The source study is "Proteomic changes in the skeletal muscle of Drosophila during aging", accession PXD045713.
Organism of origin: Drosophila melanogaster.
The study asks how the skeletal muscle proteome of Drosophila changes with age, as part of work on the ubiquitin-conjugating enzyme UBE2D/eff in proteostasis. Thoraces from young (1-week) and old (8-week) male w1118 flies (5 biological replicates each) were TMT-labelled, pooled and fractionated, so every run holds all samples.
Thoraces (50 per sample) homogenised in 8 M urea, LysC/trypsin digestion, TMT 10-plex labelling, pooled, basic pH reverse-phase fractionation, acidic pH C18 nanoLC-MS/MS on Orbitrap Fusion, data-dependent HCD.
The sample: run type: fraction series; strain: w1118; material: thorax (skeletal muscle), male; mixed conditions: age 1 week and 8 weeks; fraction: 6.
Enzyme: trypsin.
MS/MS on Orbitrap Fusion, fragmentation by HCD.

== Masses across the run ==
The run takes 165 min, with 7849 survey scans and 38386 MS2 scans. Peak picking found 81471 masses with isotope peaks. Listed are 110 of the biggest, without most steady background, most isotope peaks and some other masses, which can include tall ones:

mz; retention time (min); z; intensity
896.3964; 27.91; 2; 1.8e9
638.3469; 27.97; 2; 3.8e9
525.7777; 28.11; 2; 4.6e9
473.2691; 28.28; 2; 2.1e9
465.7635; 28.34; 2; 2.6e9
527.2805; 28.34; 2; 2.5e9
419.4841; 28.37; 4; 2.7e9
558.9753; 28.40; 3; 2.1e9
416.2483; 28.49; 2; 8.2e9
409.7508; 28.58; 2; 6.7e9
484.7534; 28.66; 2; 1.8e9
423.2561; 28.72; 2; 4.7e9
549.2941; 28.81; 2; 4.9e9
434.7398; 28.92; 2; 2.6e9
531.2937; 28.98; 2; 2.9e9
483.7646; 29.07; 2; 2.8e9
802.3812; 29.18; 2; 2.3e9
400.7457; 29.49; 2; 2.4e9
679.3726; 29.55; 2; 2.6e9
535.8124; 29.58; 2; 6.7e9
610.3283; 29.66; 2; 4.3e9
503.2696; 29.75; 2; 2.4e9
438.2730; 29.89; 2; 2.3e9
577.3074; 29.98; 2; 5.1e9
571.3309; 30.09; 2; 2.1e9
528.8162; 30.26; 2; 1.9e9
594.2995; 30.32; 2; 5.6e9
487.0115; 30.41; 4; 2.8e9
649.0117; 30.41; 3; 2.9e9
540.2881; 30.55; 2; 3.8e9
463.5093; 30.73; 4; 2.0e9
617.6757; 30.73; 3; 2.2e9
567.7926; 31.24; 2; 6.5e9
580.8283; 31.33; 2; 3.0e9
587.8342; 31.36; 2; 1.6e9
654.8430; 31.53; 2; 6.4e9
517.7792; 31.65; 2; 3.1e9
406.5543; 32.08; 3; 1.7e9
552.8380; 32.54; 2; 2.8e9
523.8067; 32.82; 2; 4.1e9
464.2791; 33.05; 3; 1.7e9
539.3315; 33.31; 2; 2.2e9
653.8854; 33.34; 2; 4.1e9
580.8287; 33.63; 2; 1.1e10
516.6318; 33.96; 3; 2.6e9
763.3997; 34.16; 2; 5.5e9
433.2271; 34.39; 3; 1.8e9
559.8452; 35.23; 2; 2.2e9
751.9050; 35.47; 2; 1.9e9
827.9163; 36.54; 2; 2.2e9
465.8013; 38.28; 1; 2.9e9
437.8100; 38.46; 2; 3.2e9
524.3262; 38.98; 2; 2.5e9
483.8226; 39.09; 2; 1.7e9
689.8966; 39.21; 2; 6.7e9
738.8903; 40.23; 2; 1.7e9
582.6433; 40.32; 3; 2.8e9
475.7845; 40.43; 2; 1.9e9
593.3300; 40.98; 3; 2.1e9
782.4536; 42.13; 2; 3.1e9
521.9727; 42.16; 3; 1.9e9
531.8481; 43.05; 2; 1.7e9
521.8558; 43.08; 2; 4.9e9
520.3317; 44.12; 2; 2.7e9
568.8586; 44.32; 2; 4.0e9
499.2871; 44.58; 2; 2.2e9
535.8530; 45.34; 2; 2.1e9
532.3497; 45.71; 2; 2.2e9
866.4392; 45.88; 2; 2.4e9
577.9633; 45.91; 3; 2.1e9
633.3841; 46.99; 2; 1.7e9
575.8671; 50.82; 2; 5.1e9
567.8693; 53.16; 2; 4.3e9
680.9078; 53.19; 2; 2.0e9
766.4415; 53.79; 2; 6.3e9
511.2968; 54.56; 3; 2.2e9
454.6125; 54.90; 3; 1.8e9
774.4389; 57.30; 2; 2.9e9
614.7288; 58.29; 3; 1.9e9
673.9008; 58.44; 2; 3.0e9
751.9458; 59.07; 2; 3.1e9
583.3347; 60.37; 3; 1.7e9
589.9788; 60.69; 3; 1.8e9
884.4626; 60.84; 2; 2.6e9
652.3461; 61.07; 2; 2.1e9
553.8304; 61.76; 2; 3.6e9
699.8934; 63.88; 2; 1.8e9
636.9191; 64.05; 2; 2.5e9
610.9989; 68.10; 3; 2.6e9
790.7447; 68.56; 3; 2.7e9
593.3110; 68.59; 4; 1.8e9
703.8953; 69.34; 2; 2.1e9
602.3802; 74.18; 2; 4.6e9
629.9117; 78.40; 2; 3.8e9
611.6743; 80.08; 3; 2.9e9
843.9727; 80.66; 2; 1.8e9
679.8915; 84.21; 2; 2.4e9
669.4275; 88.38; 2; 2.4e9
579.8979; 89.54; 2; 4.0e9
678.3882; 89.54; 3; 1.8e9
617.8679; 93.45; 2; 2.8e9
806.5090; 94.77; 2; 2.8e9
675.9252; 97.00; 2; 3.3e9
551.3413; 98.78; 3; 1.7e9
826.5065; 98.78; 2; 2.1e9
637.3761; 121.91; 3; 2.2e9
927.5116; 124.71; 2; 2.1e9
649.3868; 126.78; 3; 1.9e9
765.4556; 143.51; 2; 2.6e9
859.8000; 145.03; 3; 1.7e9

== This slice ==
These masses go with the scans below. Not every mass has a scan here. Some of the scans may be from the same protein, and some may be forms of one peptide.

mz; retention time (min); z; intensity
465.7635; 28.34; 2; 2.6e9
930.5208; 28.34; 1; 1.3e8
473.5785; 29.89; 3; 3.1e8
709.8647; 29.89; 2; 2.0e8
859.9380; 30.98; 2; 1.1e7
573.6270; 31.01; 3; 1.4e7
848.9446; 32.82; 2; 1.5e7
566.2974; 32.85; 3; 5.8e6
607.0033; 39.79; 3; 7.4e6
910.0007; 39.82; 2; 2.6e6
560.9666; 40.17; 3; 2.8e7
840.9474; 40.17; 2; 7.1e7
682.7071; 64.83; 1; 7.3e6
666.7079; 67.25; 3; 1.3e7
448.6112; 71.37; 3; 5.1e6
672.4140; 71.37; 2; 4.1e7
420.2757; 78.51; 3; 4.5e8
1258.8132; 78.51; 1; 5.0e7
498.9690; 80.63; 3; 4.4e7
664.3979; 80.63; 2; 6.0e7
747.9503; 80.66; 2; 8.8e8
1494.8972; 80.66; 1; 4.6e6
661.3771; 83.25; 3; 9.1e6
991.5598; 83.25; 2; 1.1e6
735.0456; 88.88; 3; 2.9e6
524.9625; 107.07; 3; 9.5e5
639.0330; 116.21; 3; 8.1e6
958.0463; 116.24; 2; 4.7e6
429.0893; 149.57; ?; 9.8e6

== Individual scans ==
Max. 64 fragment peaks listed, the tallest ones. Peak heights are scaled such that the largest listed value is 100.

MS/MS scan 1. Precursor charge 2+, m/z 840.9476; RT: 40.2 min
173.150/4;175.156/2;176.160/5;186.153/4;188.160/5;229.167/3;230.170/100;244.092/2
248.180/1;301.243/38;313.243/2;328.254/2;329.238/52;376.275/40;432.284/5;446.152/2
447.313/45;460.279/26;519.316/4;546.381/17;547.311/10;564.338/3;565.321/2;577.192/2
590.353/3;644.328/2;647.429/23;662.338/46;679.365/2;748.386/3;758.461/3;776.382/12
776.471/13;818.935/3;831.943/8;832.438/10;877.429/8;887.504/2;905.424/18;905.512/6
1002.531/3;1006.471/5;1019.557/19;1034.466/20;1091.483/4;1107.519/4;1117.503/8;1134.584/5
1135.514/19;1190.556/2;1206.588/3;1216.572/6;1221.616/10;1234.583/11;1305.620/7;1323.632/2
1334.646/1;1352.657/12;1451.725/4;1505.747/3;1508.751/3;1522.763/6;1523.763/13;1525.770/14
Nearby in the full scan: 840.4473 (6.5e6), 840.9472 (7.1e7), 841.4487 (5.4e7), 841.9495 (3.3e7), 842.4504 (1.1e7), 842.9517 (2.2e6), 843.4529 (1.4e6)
Ion assignments: {"y1": 376.275, "y2": 447.313, "y3": 546.381, "y4": 647.429, "y5": 776.471, "y6": 905.512, "y7": 1019.557, "y8": 1134.584, "y9": 1221.616, "y10": 1352.657, "b1": 329.238, "b2": 460.279, "b3": 547.311, "b4": 662.338, "b5": 776.382, "b6": 905.424, "b7": 1034.466, "b8": 1135.514, "b9": 1234.583, "b10": 1305.620, "y5-H2O": 758.461, "y6-H2O": 887.504, "y7-NH3": 1002.531, "y10-H2O": 1334.646, "b4-H2O": 644.328, "b8-H2O": 1117.503, "b9-H2O": 1216.572, "a1": 301.243, "a2": 432.284, "a3": 519.316, "a5": 748.386, "a6": 877.429, "a7": 1006.471, "a8": 1107.519, "a9": 1206.588, "parent-H2O++": 831.943, "parent-NH3++": 832.438, "internal NE": 244.092, "internal SDNE": 446.152, "cleaved tag": 230.170}
Call: [+229.1629]-VMSDNEETVAK[+229.1629], almost certain, 99%
Source protein: Zormin, isoform J (zormin, M9PBJ1)

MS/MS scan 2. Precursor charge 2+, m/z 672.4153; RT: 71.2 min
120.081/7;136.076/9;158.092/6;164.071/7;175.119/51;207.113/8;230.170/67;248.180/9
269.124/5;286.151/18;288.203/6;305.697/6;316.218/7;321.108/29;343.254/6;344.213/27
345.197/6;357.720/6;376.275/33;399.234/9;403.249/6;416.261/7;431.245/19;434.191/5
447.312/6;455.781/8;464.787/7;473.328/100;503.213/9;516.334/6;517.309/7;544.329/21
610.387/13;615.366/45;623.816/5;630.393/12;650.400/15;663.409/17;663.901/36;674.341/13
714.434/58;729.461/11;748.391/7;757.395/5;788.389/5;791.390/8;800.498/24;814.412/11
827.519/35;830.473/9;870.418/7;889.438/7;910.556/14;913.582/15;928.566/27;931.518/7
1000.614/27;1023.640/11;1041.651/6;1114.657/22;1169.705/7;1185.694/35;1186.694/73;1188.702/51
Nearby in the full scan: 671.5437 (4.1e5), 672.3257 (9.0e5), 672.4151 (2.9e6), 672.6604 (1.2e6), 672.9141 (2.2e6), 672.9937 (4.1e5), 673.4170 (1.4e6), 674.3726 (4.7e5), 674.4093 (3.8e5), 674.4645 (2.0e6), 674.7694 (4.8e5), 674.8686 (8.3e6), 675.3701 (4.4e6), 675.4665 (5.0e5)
Ion assignments: {"y1": 175.119, "y3": 416.261, "y4": 517.309, "y5": 630.393, "y6": 729.461, "y7": 800.498, "y8": 913.582, "y9": 1000.614, "b1": 344.213, "b2": 431.245, "b3": 544.329, "b4": 615.366, "b5": 714.434, "b6": 827.519, "b7": 928.566, "b8": 1041.651, "b9": 1169.705, "y1-NH3": 158.092, "y2-NH3": 286.151, "y3-NH3": 399.234, "b7-H2O": 910.556, "b8-H2O": 1023.640, "a1": 316.218, "a2": 403.249, "a3": 516.334, "parent-H2O++": 663.409, "parent-NH3++": 663.901, "cleaved tag": 230.170}
Call: [+229.1629]-NSLAVLTLQR, almost certain, 99%
Source protein: GH12831p (CG17837, Q9I7I3)

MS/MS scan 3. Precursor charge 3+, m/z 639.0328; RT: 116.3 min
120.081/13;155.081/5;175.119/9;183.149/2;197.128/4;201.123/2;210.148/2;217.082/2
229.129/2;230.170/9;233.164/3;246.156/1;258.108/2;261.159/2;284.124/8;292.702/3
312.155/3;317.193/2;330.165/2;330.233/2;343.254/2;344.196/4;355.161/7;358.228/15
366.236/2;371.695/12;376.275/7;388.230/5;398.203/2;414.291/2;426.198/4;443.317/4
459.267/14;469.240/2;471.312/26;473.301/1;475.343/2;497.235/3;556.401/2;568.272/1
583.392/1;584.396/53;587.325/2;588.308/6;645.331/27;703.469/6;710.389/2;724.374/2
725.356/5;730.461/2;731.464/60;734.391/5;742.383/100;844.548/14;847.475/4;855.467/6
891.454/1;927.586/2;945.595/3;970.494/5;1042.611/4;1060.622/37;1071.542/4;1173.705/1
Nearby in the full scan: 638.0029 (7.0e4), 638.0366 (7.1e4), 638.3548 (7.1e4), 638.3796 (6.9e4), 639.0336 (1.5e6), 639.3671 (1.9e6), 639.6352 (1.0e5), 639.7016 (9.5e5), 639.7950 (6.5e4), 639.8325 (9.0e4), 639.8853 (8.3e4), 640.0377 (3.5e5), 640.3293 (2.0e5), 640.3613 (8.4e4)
Ion assignments: {"y1": 175.119, "y2": 246.156, "y3": 317.193, "y4": 388.230, "y5": 459.267, "y6": 588.308, "y7": 645.331, "y8": 742.383, "y8++": 371.695, "y9": 855.467, "y10": 970.494, "y11": 1071.542, "b1": 358.228, "b2": 471.312, "b3": 584.396, "b4": 731.464, "b5": 844.548, "b6": 945.595, "b7": 1060.622, "b8": 1173.705, "y2-NH3": 229.129, "y8-H2O": 724.374, "y8-NH3": 725.356, "b6-H2O": 927.586, "b7-H2O": 1042.611, "a1": 330.233, "a2": 443.317, "a3": 556.401, "a4": 703.469, "internal PG": 155.081, "internal TD": 217.082, "internal LF-CO": 233.164, "internal GEA": 258.108, "internal LF": 261.159, "internal PGE": 284.124, "internal LTD-H2O": 312.155, "internal LTD": 330.165, "internal PGEA": 355.161, "internal PGEAA": 426.198, "internal PGEAAA": 497.235, "imm. F": 120.081, "cleaved tag": 230.170}
Call: [+229.1629]-QILFLTDIPGEAAAAR, almost certain, 99%
Source protein: Enolase-phosphatase E1 (Enoph, Q9VN95)

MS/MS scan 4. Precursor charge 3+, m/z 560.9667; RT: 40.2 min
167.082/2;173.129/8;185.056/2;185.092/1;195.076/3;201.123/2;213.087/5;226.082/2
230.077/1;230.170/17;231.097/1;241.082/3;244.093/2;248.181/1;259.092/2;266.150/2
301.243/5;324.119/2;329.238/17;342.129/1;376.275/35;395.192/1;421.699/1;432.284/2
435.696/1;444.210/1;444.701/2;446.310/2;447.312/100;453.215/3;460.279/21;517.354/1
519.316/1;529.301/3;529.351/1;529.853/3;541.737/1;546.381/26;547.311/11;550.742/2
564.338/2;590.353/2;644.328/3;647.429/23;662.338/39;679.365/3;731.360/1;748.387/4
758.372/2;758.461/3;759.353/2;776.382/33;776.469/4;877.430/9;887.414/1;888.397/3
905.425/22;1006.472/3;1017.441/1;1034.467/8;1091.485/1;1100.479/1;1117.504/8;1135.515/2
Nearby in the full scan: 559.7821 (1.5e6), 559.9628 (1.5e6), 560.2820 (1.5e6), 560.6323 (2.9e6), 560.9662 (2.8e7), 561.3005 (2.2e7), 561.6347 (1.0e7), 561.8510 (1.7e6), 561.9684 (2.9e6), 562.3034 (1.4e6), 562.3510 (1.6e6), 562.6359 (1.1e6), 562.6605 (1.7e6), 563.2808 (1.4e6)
Same neutral mass as scan 1, at another charge and at about the same time. Recurring here: scan 1's b6, b7, b8, y1, y2, y3, y4 and y5.
Ion assignments: {"y1": 376.275, "y2": 447.312, "y3": 546.381, "y4": 647.429, "y5": 776.469, "b1": 329.238, "b2": 460.279, "b3": 547.311, "b4": 662.338, "b5": 776.382, "b6": 905.425, "b7": 1034.467, "b8": 1135.515, "y3-NH3": 529.351, "y5-H2O": 758.461, "b3-H2O": 529.301, "b4-H2O": 644.328, "b5-H2O": 758.372, "b5-NH3": 759.353, "b6-H2O": 887.414, "b6-NH3": 888.397, "b7-NH3": 1017.441, "b8-H2O": 1117.504, "a1": 301.243, "a2": 432.284, "a3": 519.316, "a5": 748.387, "a6": 877.430, "a7": 1006.472, "internal TV-CO": 173.129, "internal TV": 201.123, "internal ET-H2O": 213.087, "internal NE-H2O": 226.082, "internal DN": 230.077, "internal ET": 231.097, "internal EE-H2O": 241.082, "internal NE": 244.093, "internal EE": 259.092, "cleaved tag": 230.170}
Call: [+229.1629]-VMSDNEETVAK[+229.1629], almost certain, 99%
Source protein: Zormin, isoform J (zormin, M9PBJ1)

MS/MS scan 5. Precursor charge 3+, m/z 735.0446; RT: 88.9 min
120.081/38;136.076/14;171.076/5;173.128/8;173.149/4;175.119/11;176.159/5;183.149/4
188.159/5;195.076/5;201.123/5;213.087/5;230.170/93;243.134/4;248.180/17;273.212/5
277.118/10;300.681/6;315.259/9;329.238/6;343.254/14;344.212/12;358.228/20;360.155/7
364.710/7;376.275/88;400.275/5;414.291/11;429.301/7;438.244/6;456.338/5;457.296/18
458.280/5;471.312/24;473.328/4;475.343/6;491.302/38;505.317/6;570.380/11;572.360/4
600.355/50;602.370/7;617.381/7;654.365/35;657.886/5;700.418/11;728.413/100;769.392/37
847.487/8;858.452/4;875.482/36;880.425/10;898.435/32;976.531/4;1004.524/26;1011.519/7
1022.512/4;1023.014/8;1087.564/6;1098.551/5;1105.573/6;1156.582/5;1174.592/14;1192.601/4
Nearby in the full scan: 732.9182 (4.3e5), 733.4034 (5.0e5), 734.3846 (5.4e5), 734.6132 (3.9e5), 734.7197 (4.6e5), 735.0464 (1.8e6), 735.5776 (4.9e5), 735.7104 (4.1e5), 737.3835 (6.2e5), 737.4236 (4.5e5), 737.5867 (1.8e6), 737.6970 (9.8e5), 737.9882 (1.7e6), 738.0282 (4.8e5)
Ion assignments: {"y1": 376.275, "y2": 491.302, "y3": 654.365, "y4": 769.392, "y5": 898.435, "y6": 1011.519, "y7": 1098.551, "b1": 358.228, "b2": 471.312, "b3": 600.355, "b4": 728.413, "b5": 875.482, "b6": 1004.524, "b7": 1105.573, "b8": 1192.601, "y5-H2O": 880.425, "b5-NH3": 858.452, "b7-H2O": 1087.564, "b8-H2O": 1174.592, "a3": 572.360, "a4": 700.418, "a5": 847.487, "a6": 976.531, "internal SL-CO": 173.128, "internal SL": 201.123, "internal LE": 243.134, "internal FE": 277.118, "imm. F": 120.081, "imm. Y": 136.076, "cleaved tag": 230.170}
Call: [+229.1629]-QLEQFETSLEDYDK[+229.1629], almost certain, 99%
Source protein: Autophagy-related protein 13 homolog (Atg13, Q9VHR6)

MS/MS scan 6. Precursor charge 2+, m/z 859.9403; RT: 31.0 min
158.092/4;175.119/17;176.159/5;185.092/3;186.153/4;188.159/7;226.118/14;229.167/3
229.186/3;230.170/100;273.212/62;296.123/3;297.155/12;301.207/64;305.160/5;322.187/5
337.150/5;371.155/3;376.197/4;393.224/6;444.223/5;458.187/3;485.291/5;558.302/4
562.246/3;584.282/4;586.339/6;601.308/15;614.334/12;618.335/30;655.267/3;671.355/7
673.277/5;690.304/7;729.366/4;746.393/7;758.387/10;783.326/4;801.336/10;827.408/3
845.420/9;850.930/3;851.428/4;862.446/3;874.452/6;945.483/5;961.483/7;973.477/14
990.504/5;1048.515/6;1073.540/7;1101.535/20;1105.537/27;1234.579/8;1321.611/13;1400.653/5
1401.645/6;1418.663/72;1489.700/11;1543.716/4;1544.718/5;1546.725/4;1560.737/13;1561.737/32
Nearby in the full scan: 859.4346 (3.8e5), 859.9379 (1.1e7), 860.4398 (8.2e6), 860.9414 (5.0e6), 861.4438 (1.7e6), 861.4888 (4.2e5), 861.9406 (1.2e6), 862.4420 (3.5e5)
Ion assignments: {"y1": 175.119, "y2": 322.187, "y3": 393.224, "y5": 618.335, "y6": 746.393, "y7": 874.452, "y8": 961.483, "y9": 1048.515, "y10": 1105.537, "y11": 1234.579, "y12": 1321.611, "y13": 1418.663, "b1": 301.207, "b3": 485.291, "b4": 614.334, "b5": 671.355, "b6": 758.387, "b7": 845.420, "b8": 973.477, "b9": 1101.535, "y1-NH3": 158.092, "y2-NH3": 305.160, "y3-NH3": 376.197, "y5-NH3": 601.308, "y6-NH3": 729.366, "y13-H2O": 1400.653, "y13-NH3": 1401.645, "b7-H2O": 827.408, "a1": 273.212, "a4": 586.339, "a8": 945.483, "a9": 1073.540, "parent-H2O++": 850.930, "parent-NH3++": 851.428, "internal PS": 185.092, "internal QP": 226.118, "internal PQA": 297.155, "internal PSEG": 371.155, "internal PQAF": 444.223, "internal PSEGS": 458.187, "cleaved tag": 230.170}
Call: [+229.1629]-APSEGSSQQPQAFR, almost certain, 99%
Source protein: Zormin, isoform J (zormin, M9PBJ1)

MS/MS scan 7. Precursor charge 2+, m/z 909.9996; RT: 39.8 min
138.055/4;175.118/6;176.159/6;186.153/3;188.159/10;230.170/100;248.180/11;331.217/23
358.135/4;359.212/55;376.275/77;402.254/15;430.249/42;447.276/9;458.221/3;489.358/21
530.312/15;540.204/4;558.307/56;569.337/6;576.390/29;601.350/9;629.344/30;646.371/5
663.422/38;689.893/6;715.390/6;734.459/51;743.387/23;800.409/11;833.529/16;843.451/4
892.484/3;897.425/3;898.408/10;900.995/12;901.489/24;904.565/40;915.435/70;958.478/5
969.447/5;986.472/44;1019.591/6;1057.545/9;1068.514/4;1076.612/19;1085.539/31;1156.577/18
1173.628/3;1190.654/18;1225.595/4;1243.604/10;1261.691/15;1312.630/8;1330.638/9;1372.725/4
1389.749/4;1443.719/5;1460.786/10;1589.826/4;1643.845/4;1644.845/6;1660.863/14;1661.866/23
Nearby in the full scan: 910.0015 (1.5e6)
Ion assignments: {"y1": 376.275, "y2": 489.358, "y3": 576.390, "y4": 663.422, "y5": 734.459, "y6": 833.529, "y7": 904.565, "y8": 1019.591, "y9": 1076.612, "y10": 1190.654, "y11": 1261.691, "y12": 1389.749, "y13": 1460.786, "b1": 359.212, "b2": 430.249, "b3": 558.307, "b4": 629.344, "b5": 743.387, "b6": 800.409, "b7": 915.435, "b8": 986.472, "b9": 1085.539, "b10": 1156.577, "b11": 1243.604, "b12": 1330.638, "b13": 1443.719, "y10-NH3": 1173.628, "y12-NH3": 1372.725, "b7-H2O": 897.425, "b7-NH3": 898.408, "b8-NH3": 969.447, "b9-NH3": 1068.514, "b11-H2O": 1225.595, "b12-H2O": 1312.630, "a1": 331.217, "a2": 402.254, "a3": 530.312, "a4": 601.350, "a5": 715.390, "a8": 958.478, "a9": 1057.545, "parent-H2O++": 900.995, "parent-NH3++": 901.489, "internal ANGD": 358.135, "cleaved tag": 230.170}
Call: [+229.1629]-EAQANGDAVASSIK[+229.1629], almost certain, 99%
Source protein: Ribosome quality control complex subunit NEMF homolog (Clbn, Q9VBX1)

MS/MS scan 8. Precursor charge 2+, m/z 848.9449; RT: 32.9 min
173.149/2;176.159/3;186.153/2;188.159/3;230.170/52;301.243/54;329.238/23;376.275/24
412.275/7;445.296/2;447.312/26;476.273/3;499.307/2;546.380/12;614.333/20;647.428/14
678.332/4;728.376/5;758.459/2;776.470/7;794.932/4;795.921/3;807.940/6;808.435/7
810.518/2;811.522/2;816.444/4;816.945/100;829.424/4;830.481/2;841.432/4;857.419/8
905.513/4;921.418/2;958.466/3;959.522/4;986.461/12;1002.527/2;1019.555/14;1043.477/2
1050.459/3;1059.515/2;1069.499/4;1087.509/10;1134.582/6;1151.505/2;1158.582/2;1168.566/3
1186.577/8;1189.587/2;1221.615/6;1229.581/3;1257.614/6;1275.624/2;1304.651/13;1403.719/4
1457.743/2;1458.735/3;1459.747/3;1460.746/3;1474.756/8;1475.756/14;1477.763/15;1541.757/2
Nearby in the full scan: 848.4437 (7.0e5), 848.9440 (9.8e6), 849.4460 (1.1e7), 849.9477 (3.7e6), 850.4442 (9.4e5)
Against scan 1, the neutral mass is about 15.99 Da heavier. Recurring here: scan 1's y2, y3, y4, y5, y6, y7, y8 and y9. Shifted by that mass: scan 1's b2 to 476.273, b4 to 678.332, b6 to 921.418, b7 to 1050.459, b8 to 1151.505.
Ion assignments: {"y1": 376.275, "y2": 447.312, "y3": 546.380, "y4": 647.428, "y5": 776.470, "y6": 905.513, "y7": 1019.555, "y8": 1134.582, "y9": 1221.615, "b1": 329.238, "b2": 476.273, "b4": 678.332, "b6": 921.418, "b7": 1050.459, "b8": 1151.505, "y5-H2O": 758.459, "y7-NH3": 1002.527, "y10-CH4SO": 1304.651, "b2-CH4SO": 412.275, "b3-CH4SO": 499.307, "b4-CH4SO": 614.333, "b5-CH4SO": 728.376, "b6-CH4SO": 857.419, "b7-CH4SO": 986.461, "b8-CH4SO": 1087.509, "b9-CH4SO": 1186.577, "b10-CH4SO": 1257.614, "a1": 301.243, "parent-CH4SO++": 816.945, "cleaved tag": 230.170}
Call: [+229.1629]-VM[+15.9949]SDNEETVAK[+229.1629], almost certain, 99%
Source protein: Zormin, isoform J (zormin, M9PBJ1)

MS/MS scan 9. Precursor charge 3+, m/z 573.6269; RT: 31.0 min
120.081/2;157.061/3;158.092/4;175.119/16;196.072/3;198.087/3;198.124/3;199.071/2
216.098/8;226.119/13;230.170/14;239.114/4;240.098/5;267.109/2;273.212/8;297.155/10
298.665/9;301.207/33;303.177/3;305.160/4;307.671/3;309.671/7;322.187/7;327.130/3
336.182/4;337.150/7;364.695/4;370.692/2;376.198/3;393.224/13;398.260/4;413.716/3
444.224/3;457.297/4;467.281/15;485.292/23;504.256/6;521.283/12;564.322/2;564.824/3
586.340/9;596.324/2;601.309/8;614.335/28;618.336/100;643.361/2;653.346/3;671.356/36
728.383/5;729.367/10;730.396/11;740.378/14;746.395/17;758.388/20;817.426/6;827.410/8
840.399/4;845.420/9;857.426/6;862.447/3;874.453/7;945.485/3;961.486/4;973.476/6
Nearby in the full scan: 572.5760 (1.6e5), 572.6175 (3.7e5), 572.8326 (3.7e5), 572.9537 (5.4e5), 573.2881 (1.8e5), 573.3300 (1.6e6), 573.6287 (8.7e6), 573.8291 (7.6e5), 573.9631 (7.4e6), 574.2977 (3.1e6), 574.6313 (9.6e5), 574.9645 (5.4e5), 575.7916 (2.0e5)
The same neutral mass as scan 6, at another charge and at about the same time. The peaks in common include that scan's b8, y1, y2, y3, y5, y6, y7 and y8.
Ion assignments: {"y1": 175.119, "y2": 322.187, "y3": 393.224, "y4": 521.283, "y5": 618.336, "y5++": 309.671, "y6": 746.395, "y7": 874.453, "y8": 961.486, "b1": 301.207, "b2": 398.260, "b3": 485.292, "b4": 614.335, "b5": 671.356, "b6": 758.388, "b7": 845.420, "b8": 973.476, "y1-NH3": 158.092, "y2-NH3": 305.160, "y3-NH3": 376.198, "y4-NH3": 504.256, "y5-NH3": 601.309, "y6-NH3": 729.367, "y7-NH3": 857.426, "b3-H2O": 467.281, "b4-H2O": 596.324, "b5-H2O": 653.346, "b6-H2O": 740.378, "b7-H2O": 827.410, "a1": 273.212, "a3": 457.297, "a4": 586.340, "a5": 643.361, "a6": 730.396, "a7": 817.426, "a8": 945.485, "internal SQ-H2O": 198.087, "internal QP-CO": 198.124, "internal SQ": 216.098, "internal QP": 226.119, "internal PQA": 297.155, "internal PQAF": 444.224, "imm. F": 120.081, "cleaved tag": 230.170}
Call: [+229.1629]-APSEGSSQQPQAFR, almost certain, 99%
Source protein: Zormin, isoform J (zormin, M9PBJ1)

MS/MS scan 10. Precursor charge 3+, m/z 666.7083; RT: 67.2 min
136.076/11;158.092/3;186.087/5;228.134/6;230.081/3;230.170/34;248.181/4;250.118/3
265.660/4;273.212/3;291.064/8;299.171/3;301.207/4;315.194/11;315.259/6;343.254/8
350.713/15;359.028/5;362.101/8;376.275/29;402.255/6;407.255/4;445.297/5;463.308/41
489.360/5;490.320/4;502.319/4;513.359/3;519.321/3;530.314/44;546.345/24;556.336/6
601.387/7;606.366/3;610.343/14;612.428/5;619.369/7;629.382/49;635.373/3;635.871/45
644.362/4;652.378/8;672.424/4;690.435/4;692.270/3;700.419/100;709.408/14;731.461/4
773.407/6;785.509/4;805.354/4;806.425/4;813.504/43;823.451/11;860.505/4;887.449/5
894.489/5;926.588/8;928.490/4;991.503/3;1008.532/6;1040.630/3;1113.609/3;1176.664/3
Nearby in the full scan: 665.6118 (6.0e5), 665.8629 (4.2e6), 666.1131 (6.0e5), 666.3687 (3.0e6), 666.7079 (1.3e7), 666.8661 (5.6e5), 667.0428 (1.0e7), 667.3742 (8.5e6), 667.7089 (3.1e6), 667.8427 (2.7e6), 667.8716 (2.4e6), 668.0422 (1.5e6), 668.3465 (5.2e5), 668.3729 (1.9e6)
Ion assignments: {"y1": 376.275, "y2": 463.308, "y3": 610.343, "y4": 773.407, "y5": 887.449, "b1": 301.207, "b2": 402.255, "b3": 530.314, "b4": 629.382, "b5": 700.419, "b6": 813.504, "b7": 926.588, "b8": 1040.630, "y2-H2O": 445.297, "y3-CH4SO": 546.345, "y4-CH4SO": 709.408, "y5-CH4SO": 823.451, "y6-CH4SO": 894.489, "y7-CH4SO": 1008.532, "a1": 273.212, "a3": 502.319, "a4": 601.387, "a5": 672.424, "a6": 785.509, "internal NA-CO": 158.092, "internal NA": 186.087, "internal QV": 228.134, "internal QVA": 299.171, "imm. Y": 136.076, "cleaved tag": 230.170}
Call: [+229.1629]-ATQVAILNANYM[+15.9949]SK[+229.1629], almost certain, 99%
Source protein: Glycine cleavage system P protein (Gldc, Q9VH09)

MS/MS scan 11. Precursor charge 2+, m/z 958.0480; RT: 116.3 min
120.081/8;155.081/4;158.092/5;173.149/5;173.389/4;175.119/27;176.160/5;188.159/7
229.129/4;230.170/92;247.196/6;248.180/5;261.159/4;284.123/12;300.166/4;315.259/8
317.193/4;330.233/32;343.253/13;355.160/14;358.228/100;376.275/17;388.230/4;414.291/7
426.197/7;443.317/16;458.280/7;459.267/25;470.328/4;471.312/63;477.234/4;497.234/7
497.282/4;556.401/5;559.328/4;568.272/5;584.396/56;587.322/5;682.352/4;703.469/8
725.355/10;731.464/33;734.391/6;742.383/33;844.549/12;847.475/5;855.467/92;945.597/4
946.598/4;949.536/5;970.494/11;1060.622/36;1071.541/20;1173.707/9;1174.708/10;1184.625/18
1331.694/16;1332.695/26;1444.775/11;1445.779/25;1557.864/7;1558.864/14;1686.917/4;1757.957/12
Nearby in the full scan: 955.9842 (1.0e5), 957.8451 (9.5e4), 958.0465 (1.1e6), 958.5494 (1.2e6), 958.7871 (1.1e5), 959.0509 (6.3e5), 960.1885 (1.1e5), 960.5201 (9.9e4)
The same neutral mass as scan 3, in a different charge state and at about the same time. The peaks in common include that scan's y1, y3, y4, y5, y8, y9, y10 and y11.
Ion assignments: {"y1": 175.119, "y3": 317.193, "y4": 388.230, "y5": 459.267, "y8": 742.383, "y9": 855.467, "y10": 970.494, "y11": 1071.541, "y12": 1184.625, "y13": 1331.694, "y14": 1444.775, "y15": 1557.864, "b1": 358.228, "b2": 471.312, "b3": 584.396, "b4": 731.464, "b5": 844.549, "b6": 945.597, "b7": 1060.622, "b8": 1173.707, "y1-NH3": 158.092, "y2-NH3": 229.129, "y3-NH3": 300.166, "y8-NH3": 725.355, "y10-NH3++": 477.234, "a1": 330.233, "a2": 443.317, "a3": 556.401, "a4": 703.469, "parent-NH3++": 949.536, "internal PG": 155.081, "internal LF": 261.159, "internal PGE": 284.123, "internal PGEA": 355.160, "internal PGEAA": 426.197, "internal PGEAAA": 497.234, "imm. F": 120.081, "cleaved tag": 230.170, "b6 iso1": 946.598, "b8 iso1": 1174.708, "y13 iso1": 1332.695}
Call: [+229.1629]-QILFLTDIPGEAAAAR, almost certain, 99%
Source protein: Enolase-phosphatase E1 (Enoph, Q9VN95)

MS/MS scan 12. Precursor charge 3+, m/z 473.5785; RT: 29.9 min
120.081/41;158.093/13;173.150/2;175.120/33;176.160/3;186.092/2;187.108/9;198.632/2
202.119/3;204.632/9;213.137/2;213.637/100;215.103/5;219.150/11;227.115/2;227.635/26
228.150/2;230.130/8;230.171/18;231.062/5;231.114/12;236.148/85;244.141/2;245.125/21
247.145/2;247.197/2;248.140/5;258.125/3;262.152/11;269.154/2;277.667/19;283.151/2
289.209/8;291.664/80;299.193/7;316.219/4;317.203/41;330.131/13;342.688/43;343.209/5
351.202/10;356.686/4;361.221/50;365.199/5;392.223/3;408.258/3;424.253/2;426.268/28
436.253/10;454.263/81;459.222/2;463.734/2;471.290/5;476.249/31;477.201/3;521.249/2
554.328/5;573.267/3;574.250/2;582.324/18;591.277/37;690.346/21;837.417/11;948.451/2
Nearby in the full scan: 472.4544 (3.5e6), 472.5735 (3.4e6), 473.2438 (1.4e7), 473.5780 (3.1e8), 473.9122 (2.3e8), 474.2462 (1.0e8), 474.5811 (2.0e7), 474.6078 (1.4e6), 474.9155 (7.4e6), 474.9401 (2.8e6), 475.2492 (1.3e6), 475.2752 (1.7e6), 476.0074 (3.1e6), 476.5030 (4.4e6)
Ion assignments: {"y1": 175.120, "y2": 262.152, "y3": 361.221, "y4": 476.249, "y5": 591.277, "y6": 690.346, "y7": 837.417, "b1": 317.203, "b2": 454.263, "b2++": 227.635, "b3": 582.324, "b3++": 291.664, "b4++": 365.199, "y1-NH3": 158.093, "y2-H2O": 244.141, "y2-NH3": 245.125, "y3-H2O": 343.209, "y4-NH3": 459.222, "y5-H2O": 573.267, "y5-NH3": 574.250, "y8-NH3": 948.451, "b2-H2O": 436.253, "b3-NH3++": 283.151, "b4-NH3++": 356.686, "b6-NH3++": 463.734, "b7-NH3++": 521.249, "a1": 289.209, "a2": 426.268, "a3": 554.328, "internal VS": 187.108, "internal VD": 215.103, "internal FV-CO": 219.150, "internal DD": 231.062, "internal FV": 247.145, "internal VDD": 330.131, "internal FVDD": 477.201, "imm. F": 120.081, "cleaved tag": 230.171}
Call: [+229.1629]-SHQFVDDVSR, almost certain, 99%
Source protein: Zormin, isoform J (zormin, M9PBJ1)

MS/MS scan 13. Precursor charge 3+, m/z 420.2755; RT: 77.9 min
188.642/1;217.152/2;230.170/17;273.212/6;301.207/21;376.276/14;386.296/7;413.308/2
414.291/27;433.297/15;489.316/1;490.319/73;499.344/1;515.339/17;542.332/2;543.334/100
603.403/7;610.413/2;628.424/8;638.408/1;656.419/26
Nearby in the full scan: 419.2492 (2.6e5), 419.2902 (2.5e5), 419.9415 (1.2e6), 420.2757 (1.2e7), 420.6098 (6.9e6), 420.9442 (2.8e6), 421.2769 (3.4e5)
Ion assignments: {"y1": 376.276, "y1++": 188.642, "y2": 433.297, "y2++": 217.152, "y3": 490.319, "y4": 603.403, "b1": 301.207, "b2": 414.291, "b3": 543.334, "b4": 656.419, "b4-H2O": 638.408, "a1": 273.212, "a2": 386.296, "a3": 515.339, "a4": 628.424, "cleaved tag": 230.170}
Call: [+229.1629]-AIELLGGK[+229.1629], almost certain, 99%
Source protein: fumarate hydratase (Fum1, Q8SXM1)

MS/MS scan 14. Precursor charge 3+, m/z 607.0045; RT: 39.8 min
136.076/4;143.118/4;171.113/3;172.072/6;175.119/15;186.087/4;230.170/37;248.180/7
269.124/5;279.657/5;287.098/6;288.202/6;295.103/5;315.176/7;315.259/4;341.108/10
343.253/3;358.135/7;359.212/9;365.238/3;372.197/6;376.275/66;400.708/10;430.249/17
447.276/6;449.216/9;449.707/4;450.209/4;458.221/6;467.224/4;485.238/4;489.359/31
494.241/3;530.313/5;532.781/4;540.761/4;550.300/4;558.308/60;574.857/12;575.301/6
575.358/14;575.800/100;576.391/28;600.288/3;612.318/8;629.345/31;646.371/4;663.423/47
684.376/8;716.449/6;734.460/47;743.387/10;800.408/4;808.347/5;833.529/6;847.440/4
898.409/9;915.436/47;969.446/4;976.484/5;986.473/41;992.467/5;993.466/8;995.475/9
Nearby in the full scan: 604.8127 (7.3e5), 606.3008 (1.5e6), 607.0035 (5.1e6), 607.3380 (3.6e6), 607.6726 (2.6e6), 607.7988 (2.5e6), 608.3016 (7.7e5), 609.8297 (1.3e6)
Same neutral mass as scan 7, in a different charge state and at about the same time. Recurring here: that scan's b7, b8, y1, y2, y3, y4, y5 and y6.
Ion assignments: {"y1": 376.275, "y2": 489.359, "y3": 576.391, "y4": 663.423, "y5": 734.460, "y6": 833.529, "b1": 359.212, "b2": 430.249, "b3": 558.308, "b4": 629.345, "b5": 743.387, "b6": 800.408, "b7": 915.436, "b8": 986.473, "y5-H2O": 716.449, "b4-NH3": 612.318, "b7-NH3": 898.409, "b8-NH3": 969.446, "a3": 530.313, "internal AV-CO": 143.118, "internal AV": 171.113, "internal NG": 172.072, "internal AN": 186.087, "internal NGD": 287.098, "internal ANGD": 358.135, "cleaved tag": 230.170}
Call: [+229.1629]-EAQANGDAVASSIK[+229.1629], almost certain, 99%
Source protein: Ribosome quality control complex subunit NEMF homolog (Clbn, Q9VBX1)

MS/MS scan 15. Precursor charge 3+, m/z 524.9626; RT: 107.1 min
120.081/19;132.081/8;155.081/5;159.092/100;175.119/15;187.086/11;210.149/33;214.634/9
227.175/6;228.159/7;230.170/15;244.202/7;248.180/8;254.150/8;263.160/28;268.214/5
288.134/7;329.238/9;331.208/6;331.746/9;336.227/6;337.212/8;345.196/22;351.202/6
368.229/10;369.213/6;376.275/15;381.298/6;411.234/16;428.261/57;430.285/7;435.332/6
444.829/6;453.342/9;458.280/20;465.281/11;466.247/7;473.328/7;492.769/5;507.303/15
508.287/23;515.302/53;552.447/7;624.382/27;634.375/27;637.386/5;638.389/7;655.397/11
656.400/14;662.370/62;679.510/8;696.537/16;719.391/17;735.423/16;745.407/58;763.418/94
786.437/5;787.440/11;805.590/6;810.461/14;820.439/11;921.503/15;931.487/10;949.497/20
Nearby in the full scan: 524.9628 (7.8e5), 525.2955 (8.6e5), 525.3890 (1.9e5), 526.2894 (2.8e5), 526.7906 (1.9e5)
Ion assignments: {"y1": 175.119, "y3": 331.208, "y4": 428.261, "y4++": 214.634, "y5++": 263.160, "y6": 624.382, "y7": 810.461, "b1": 345.196, "b2": 458.280, "b3": 515.302, "b4": 662.370, "b5": 763.418, "b6": 949.497, "y4-NH3": 411.234, "y5-NH3": 508.287, "b5-H2O": 745.407, "b6-H2O": 931.487, "a2": 430.285, "a4": 634.375, "a5": 735.423, "a6": 921.503, "internal PG": 155.081, "internal PGV": 254.150, "internal TW": 288.134, "internal VPPG": 351.202, "imm. F": 120.081, "imm. W": 159.092, "cleaved tag": 230.170}
Call: [+229.1629]-DLGFTWVPPGVR, almost certain, 99%
Source protein: Limpet, isoform P (Lmpt, M9PFX9)

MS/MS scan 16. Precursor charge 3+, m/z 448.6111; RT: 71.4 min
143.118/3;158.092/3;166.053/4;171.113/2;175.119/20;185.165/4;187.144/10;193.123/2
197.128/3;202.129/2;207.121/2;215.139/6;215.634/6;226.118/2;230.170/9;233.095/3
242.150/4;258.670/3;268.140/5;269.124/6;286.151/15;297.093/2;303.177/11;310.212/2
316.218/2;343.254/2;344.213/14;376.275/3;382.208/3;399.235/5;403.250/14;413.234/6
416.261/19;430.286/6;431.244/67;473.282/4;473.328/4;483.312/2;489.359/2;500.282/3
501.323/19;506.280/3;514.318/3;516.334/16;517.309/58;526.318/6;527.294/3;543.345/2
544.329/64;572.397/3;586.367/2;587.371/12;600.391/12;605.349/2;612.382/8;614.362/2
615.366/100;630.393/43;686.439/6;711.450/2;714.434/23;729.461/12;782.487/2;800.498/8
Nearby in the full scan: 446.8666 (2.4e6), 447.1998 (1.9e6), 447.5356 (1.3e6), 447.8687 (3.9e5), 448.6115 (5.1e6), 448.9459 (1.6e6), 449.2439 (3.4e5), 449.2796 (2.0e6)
Same neutral mass as scan 2, at another charge and at about the same time. Recurring here: that scan's b4, b5, y1, y3, y4, y5, y6 and y7.
Ion assignments: {"y1": 175.119, "y2": 303.177, "y3": 416.261, "y4": 517.309, "y5": 630.393, "y6": 729.461, "y7": 800.498, "b1": 344.213, "b2": 431.244, "b3": 544.329, "b4": 615.366, "b5": 714.434, "y1-NH3": 158.092, "y2-NH3": 286.151, "y3-NH3": 399.235, "y4-NH3": 500.282, "y5-H2O": 612.382, "y6-H2O": 711.450, "y7-H2O": 782.487, "b2-H2O": 413.234, "b3-H2O": 526.318, "a1": 316.218, "a2": 403.250, "a3": 516.334, "a4": 587.371, "a5": 686.439, "internal AV-CO": 143.118, "internal AV": 171.113, "internal LT-CO": 187.144, "internal LT-H2O": 197.128, "internal LT": 215.139, "internal LQ": 242.150, "cleaved tag": 230.170}
Call: [+229.1629]-NSLAVLTLQR, almost certain, 99%
Source protein: GH12831p (CG17837, Q9I7I3)

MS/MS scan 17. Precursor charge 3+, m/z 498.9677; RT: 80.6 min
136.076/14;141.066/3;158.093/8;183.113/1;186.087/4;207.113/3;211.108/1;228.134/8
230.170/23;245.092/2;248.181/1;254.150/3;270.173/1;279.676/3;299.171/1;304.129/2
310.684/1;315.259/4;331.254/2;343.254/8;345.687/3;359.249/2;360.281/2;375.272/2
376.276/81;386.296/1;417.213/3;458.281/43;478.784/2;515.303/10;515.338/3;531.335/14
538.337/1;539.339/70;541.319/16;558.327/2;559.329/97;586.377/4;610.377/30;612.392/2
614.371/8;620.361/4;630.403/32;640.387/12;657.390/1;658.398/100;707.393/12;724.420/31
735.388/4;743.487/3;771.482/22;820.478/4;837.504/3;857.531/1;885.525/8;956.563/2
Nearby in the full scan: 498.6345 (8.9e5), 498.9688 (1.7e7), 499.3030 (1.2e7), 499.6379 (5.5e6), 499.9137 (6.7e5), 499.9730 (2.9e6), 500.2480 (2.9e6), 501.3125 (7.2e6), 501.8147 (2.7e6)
Ion assignments: {"y1": 376.276, "y2": 539.339, "y2++": 270.173, "y3": 610.377, "y4": 724.420, "y5": 837.504, "b1": 343.254, "b2": 458.281, "b3": 559.329, "b4": 658.398, "b5": 771.482, "b6": 885.525, "b7": 956.563, "y1-NH3": 359.249, "y4-NH3": 707.393, "y5-NH3": 820.478, "b3-H2O": 541.319, "b4-H2O": 640.387, "a1": 315.259, "a3": 531.335, "a4": 630.403, "a5": 743.487, "a6": 857.531, "internal NA-CO": 158.093, "internal NA": 186.087, "internal IN": 228.134, "internal INA": 299.171, "imm. Y": 136.076, "cleaved tag": 230.170}
Call: [+229.1629]-LDTVINAYK[+229.1629], almost certain, 99%
Source protein: ATP synthase subunit O, mitochondrial (ATPsynO, Q24439)

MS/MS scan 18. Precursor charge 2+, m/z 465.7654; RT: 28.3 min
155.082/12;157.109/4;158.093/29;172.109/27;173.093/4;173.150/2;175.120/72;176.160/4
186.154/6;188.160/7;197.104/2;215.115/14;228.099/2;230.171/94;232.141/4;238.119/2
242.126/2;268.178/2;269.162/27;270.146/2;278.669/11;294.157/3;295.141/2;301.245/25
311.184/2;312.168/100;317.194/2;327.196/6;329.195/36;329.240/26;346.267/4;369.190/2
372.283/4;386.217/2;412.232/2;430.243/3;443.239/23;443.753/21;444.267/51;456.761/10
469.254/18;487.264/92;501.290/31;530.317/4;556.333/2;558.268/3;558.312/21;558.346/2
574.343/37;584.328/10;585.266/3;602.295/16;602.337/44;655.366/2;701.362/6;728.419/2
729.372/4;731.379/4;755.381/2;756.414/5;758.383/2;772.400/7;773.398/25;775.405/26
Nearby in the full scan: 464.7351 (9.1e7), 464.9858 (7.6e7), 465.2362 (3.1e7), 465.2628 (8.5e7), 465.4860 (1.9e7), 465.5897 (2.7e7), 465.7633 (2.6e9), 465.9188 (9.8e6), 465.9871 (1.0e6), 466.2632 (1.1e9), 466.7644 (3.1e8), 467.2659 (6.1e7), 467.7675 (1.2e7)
Ion assignments: {"y1": 175.120, "y2": 232.141, "y3": 329.195, "y4": 430.243, "y5": 487.264, "y6": 602.295, "b1": 329.240, "b2": 444.267, "b3": 501.290, "b4": 602.337, "b6": 756.414, "y1-H2O": 157.109, "y1-NH3": 158.093, "y2-NH3": 215.115, "y3-H2O": 311.184, "y3-NH3": 312.168, "y4-H2O": 412.232, "y5-H2O": 469.254, "y6-NH3": 585.266, "b4-H2O": 584.328, "a1": 301.245, "a4": 574.343, "a6": 728.419, "parent-H2O++": 456.761, "internal PG": 155.082, "cleaved tag": 230.171}
Call: [+229.1629]-VDGTPGR, almost certain, 99%
Source protein: Cytochrome c oxidase subunit 2 (mt:CoII, P00408)

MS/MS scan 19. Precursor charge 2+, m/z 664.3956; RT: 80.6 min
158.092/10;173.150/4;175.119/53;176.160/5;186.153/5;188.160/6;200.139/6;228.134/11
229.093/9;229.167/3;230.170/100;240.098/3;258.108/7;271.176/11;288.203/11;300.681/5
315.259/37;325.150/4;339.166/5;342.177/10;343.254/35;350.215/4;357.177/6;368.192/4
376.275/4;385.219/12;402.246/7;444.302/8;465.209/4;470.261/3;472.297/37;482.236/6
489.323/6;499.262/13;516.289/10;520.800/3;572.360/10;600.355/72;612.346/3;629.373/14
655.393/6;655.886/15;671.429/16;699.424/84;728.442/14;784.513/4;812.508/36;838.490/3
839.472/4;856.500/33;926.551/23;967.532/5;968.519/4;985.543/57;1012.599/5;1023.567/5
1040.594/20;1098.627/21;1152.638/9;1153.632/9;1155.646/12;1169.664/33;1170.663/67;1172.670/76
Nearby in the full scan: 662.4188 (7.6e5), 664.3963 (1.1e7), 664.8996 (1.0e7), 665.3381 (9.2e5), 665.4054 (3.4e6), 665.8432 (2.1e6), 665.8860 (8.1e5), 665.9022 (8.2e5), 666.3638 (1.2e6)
Ion assignments: {"y1": 175.119, "y2": 288.203, "y3": 402.246, "y4": 516.289, "y5": 629.373, "y6": 728.442, "y7": 856.500, "y8": 985.543, "b1": 343.254, "b2": 472.297, "b3": 600.355, "b4": 699.424, "b5": 812.508, "b6": 926.551, "b7": 1040.594, "y1-NH3": 158.092, "y2-NH3": 271.176, "y3-NH3": 385.219, "y4-NH3": 499.262, "y5-NH3": 612.346, "y7-NH3": 839.472, "y8-H2O": 967.532, "y8-NH3": 968.519, "b7-NH3": 1023.567, "a1": 315.259, "a2": 444.302, "a3": 572.360, "a4": 671.429, "a5": 784.513, "a7": 1012.599, "parent-H2O++": 655.393, "parent-NH3++": 655.886, "internal QV-CO": 200.139, "internal QV": 228.134, "internal NN": 229.093, "internal EQ-H2O": 240.098, "internal EQ": 258.108, "internal EQV-H2O": 339.166, "internal INN": 342.177, "internal EQV": 357.177, "internal EQVI": 470.261, "cleaved tag": 230.170}
Call: [+229.1629]-IEQVINNLR, almost certain, 99%
Source protein: Zormin, isoform J (zormin, M9PBJ1)

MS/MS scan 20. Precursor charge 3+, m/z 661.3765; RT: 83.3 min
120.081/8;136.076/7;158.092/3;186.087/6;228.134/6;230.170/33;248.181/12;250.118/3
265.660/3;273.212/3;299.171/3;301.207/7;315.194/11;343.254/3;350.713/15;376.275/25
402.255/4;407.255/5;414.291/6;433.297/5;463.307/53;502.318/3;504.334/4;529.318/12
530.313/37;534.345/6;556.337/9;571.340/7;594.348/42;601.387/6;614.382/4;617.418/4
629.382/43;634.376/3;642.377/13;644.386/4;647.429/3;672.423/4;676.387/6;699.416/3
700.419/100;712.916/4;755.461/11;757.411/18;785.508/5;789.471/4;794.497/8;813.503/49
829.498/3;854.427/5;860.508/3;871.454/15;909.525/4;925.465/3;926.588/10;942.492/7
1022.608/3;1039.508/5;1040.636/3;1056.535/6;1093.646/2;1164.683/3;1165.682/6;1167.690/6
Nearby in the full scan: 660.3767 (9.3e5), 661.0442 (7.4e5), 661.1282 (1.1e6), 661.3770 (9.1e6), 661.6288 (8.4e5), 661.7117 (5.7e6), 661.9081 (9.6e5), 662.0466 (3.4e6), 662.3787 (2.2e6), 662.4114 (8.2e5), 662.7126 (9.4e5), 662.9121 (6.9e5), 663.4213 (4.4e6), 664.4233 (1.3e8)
Against scan 10, this peptide measures about 16.00 Da lighter. The peaks in common include that scan's b3, b4, b5, b6, b7, b8, y1 and y2. Shifted by that mass: scan 10's y3 to 594.348, y4 to 757.411, y5 to 871.454.
Ion assignments: {"y1": 376.275, "y2": 463.307, "y3": 594.348, "y4": 757.411, "y5": 871.454, "y6": 942.492, "y7": 1056.535, "b1": 301.207, "b2": 402.255, "b3": 530.313, "b4": 629.382, "b5": 700.419, "b6": 813.503, "b7": 926.588, "b8": 1040.636, "y5-NH3": 854.427, "y6-NH3": 925.465, "y7-NH3": 1039.508, "b9-H2O": 1093.646, "a1": 273.212, "a3": 502.318, "a4": 601.387, "a5": 672.423, "a6": 785.508, "internal NA-CO": 158.092, "internal NA": 186.087, "internal QV": 228.134, "internal QVA": 299.171, "imm. Y": 136.076, "cleaved tag": 230.170}
Call: [+229.1629]-ATQVAILNANYMSK[+229.1629], almost certain, 99%
Source protein: Glycine cleavage system P protein (Gldc, Q9VH09)
Likely co-fragmented peptide: [+229.1629]-ALDFIASK[+229.1629] (2+, m/z 661.91): b2 414.291, b3 529.318, y3 534.345, y4 647.429, b4 676.387, b5 789.471, y5 794.497, b6 860.508, y6 909.525, y7 1022.608

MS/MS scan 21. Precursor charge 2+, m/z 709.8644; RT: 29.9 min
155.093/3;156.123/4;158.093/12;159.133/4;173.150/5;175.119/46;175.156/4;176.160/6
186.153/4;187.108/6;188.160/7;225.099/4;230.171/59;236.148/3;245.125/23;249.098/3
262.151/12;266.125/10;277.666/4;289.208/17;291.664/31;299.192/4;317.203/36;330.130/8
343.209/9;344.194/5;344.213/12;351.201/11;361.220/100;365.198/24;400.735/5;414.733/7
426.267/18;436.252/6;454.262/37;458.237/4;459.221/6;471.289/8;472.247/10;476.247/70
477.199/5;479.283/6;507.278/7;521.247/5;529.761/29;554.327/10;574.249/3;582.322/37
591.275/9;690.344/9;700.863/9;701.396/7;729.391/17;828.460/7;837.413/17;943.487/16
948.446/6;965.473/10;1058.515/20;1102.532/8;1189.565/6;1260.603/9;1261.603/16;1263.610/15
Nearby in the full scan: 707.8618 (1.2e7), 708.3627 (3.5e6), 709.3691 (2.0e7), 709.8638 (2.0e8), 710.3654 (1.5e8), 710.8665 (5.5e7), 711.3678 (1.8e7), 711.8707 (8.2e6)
The same neutral mass as scan 12, in a different charge state and at about the same time. Shared peaks include scan 12's b3, y1, y2, y3, y4, y5, y6 and y7.
Ion assignments: {"y1": 175.119, "y2": 262.151, "y3": 361.220, "y4": 476.247, "y5": 591.275, "y6": 690.344, "y7": 837.413, "y8": 965.473, "y9": 1102.532, "b1": 317.203, "b2": 454.262, "b3": 582.322, "b4": 729.391, "b5": 828.460, "b5++": 414.733, "b6": 943.487, "b6++": 472.247, "b7": 1058.515, "b7++": 529.761, "y1-NH3": 158.093, "y2-NH3": 245.125, "y3-H2O": 343.209, "y3-NH3": 344.194, "y4-H2O": 458.237, "y4-NH3": 459.221, "y5-NH3": 574.249, "y8-NH3": 948.446, "b2-H2O": 436.252, "b7-NH3++": 521.247, "a1": 289.208, "a2": 426.267, "a3": 554.327, "a4": 701.396, "parent-H2O++": 700.863, "internal VS": 187.108, "internal HQ": 266.125, "internal VDD": 330.130, "internal FVDD": 477.199, "cleaved tag": 230.171}
Call: [+229.1629]-SHQFVDDVSR, almost certain, 99%
Source protein: Zormin, isoform J (zormin, M9PBJ1)

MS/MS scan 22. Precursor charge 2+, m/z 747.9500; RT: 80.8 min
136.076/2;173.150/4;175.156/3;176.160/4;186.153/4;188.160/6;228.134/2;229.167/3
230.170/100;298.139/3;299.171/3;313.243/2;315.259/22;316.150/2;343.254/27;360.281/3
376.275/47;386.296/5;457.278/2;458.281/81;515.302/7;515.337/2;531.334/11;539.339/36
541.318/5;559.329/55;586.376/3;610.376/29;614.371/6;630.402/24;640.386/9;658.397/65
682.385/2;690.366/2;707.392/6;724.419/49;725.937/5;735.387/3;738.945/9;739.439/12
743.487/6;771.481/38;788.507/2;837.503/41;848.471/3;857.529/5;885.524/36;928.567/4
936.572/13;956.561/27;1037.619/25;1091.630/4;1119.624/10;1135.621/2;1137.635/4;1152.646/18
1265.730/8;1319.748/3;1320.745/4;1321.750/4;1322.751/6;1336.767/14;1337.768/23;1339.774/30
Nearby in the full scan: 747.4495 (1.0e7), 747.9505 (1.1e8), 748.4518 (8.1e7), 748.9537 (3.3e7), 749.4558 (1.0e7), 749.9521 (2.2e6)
Same neutral mass as scan 17, in a different charge state and at about the same time. Recurring here: that scan's b5, b6, b7, y1, y2, y3, y4 and y5.
Ion assignments: {"y1": 376.275, "y2": 539.339, "y3": 610.376, "y4": 724.419, "y5": 837.503, "y6": 936.572, "y7": 1037.619, "y8": 1152.646, "b1": 343.254, "b2": 458.281, "b3": 559.329, "b4": 658.397, "b5": 771.481, "b6": 885.524, "b7": 956.561, "b8": 1119.624, "y4-NH3": 707.392, "y8-NH3": 1135.621, "b3-H2O": 541.318, "b4-H2O": 640.386, "a1": 315.259, "a3": 531.334, "a4": 630.402, "a5": 743.487, "a6": 857.529, "a7": 928.567, "a8": 1091.630, "parent-H2O++": 738.945, "parent-NH3++": 739.439, "internal IN": 228.134, "internal DTV-H2O": 298.139, "internal INA": 299.171, "internal DTV": 316.150, "imm. Y": 136.076, "cleaved tag": 230.170}
Call: [+229.1629]-LDTVINAYK[+229.1629], almost certain, 99%
Source protein: ATP synthase subunit O, mitochondrial (ATPsynO, Q24439)

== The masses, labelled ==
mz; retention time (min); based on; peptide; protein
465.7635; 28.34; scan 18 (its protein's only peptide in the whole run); [+229.1629]-VDGTPGR; mt:CoII (rests on one peptide)
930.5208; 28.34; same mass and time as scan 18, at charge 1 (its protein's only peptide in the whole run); [+229.1629]-VDGTPGR; mt:CoII (rests on one peptide)
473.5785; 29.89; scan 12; [+229.1629]-SHQFVDDVSR; zormin
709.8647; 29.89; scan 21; [+229.1629]-SHQFVDDVSR; zormin
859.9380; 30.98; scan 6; [+229.1629]-APSEGSSQQPQAFR; zormin
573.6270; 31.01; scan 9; [+229.1629]-APSEGSSQQPQAFR; zormin
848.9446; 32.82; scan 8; [+229.1629]-VM[+15.9949]SDNEETVAK[+229.1629]; zormin
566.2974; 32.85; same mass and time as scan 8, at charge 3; [+229.1629]-VM[+15.9949]SDNEETVAK[+229.1629]; zormin
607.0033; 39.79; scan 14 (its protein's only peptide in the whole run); [+229.1629]-EAQANGDAVASSIK[+229.1629]; Clbn (rests on one peptide)
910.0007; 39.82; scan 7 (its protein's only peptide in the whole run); [+229.1629]-EAQANGDAVASSIK[+229.1629]; Clbn (rests on one peptide)
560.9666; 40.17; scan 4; [+229.1629]-VMSDNEETVAK[+229.1629]; zormin
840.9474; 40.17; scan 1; [+229.1629]-VMSDNEETVAK[+229.1629]; zormin
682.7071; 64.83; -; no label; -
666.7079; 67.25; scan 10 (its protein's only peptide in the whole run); [+229.1629]-ATQVAILNANYM[+15.9949]SK[+229.1629]; Gldc (rests on one peptide)
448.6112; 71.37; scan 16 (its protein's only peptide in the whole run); [+229.1629]-NSLAVLTLQR; GH12831p (Q9I7I3) (rests on one peptide)
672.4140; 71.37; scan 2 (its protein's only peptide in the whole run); [+229.1629]-NSLAVLTLQR; GH12831p (Q9I7I3) (rests on one peptide)
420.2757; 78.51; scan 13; [+229.1629]-AIELLGGK[+229.1629]; Fum1
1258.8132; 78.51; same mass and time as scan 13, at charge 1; [+229.1629]-AIELLGGK[+229.1629]; Fum1
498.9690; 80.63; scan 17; [+229.1629]-LDTVINAYK[+229.1629]; ATPsynO
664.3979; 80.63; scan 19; [+229.1629]-IEQVINNLR; zormin
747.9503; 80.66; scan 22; [+229.1629]-LDTVINAYK[+229.1629]; ATPsynO
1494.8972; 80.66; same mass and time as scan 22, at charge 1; [+229.1629]-LDTVINAYK[+229.1629]; ATPsynO
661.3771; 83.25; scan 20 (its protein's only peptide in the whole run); [+229.1629]-ATQVAILNANYMSK[+229.1629]; Gldc (rests on one peptide)
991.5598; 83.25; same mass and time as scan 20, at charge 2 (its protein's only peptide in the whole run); [+229.1629]-ATQVAILNANYMSK[+229.1629]; Gldc (rests on one peptide)
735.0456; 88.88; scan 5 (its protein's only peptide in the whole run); [+229.1629]-QLEQFETSLEDYDK[+229.1629]; Atg13 (rests on one peptide)
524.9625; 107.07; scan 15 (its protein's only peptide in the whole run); [+229.1629]-DLGFTWVPPGVR; Lmpt (rests on one peptide)
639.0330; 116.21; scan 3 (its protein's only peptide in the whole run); [+229.1629]-QILFLTDIPGEAAAAR; Enoph (rests on one peptide)
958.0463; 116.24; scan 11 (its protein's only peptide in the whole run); [+229.1629]-QILFLTDIPGEAAAAR; Enoph (rests on one peptide)
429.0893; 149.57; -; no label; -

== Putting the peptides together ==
- Scans 1, 4, 6, 8, 9, 12, 19 and 21: 4 peptides of Zormin, isoform J (zormin, M9PBJ1). These scans cover residues 759-769, 834-842, 3351-3360 and 3377-3390 of its 3664 residues.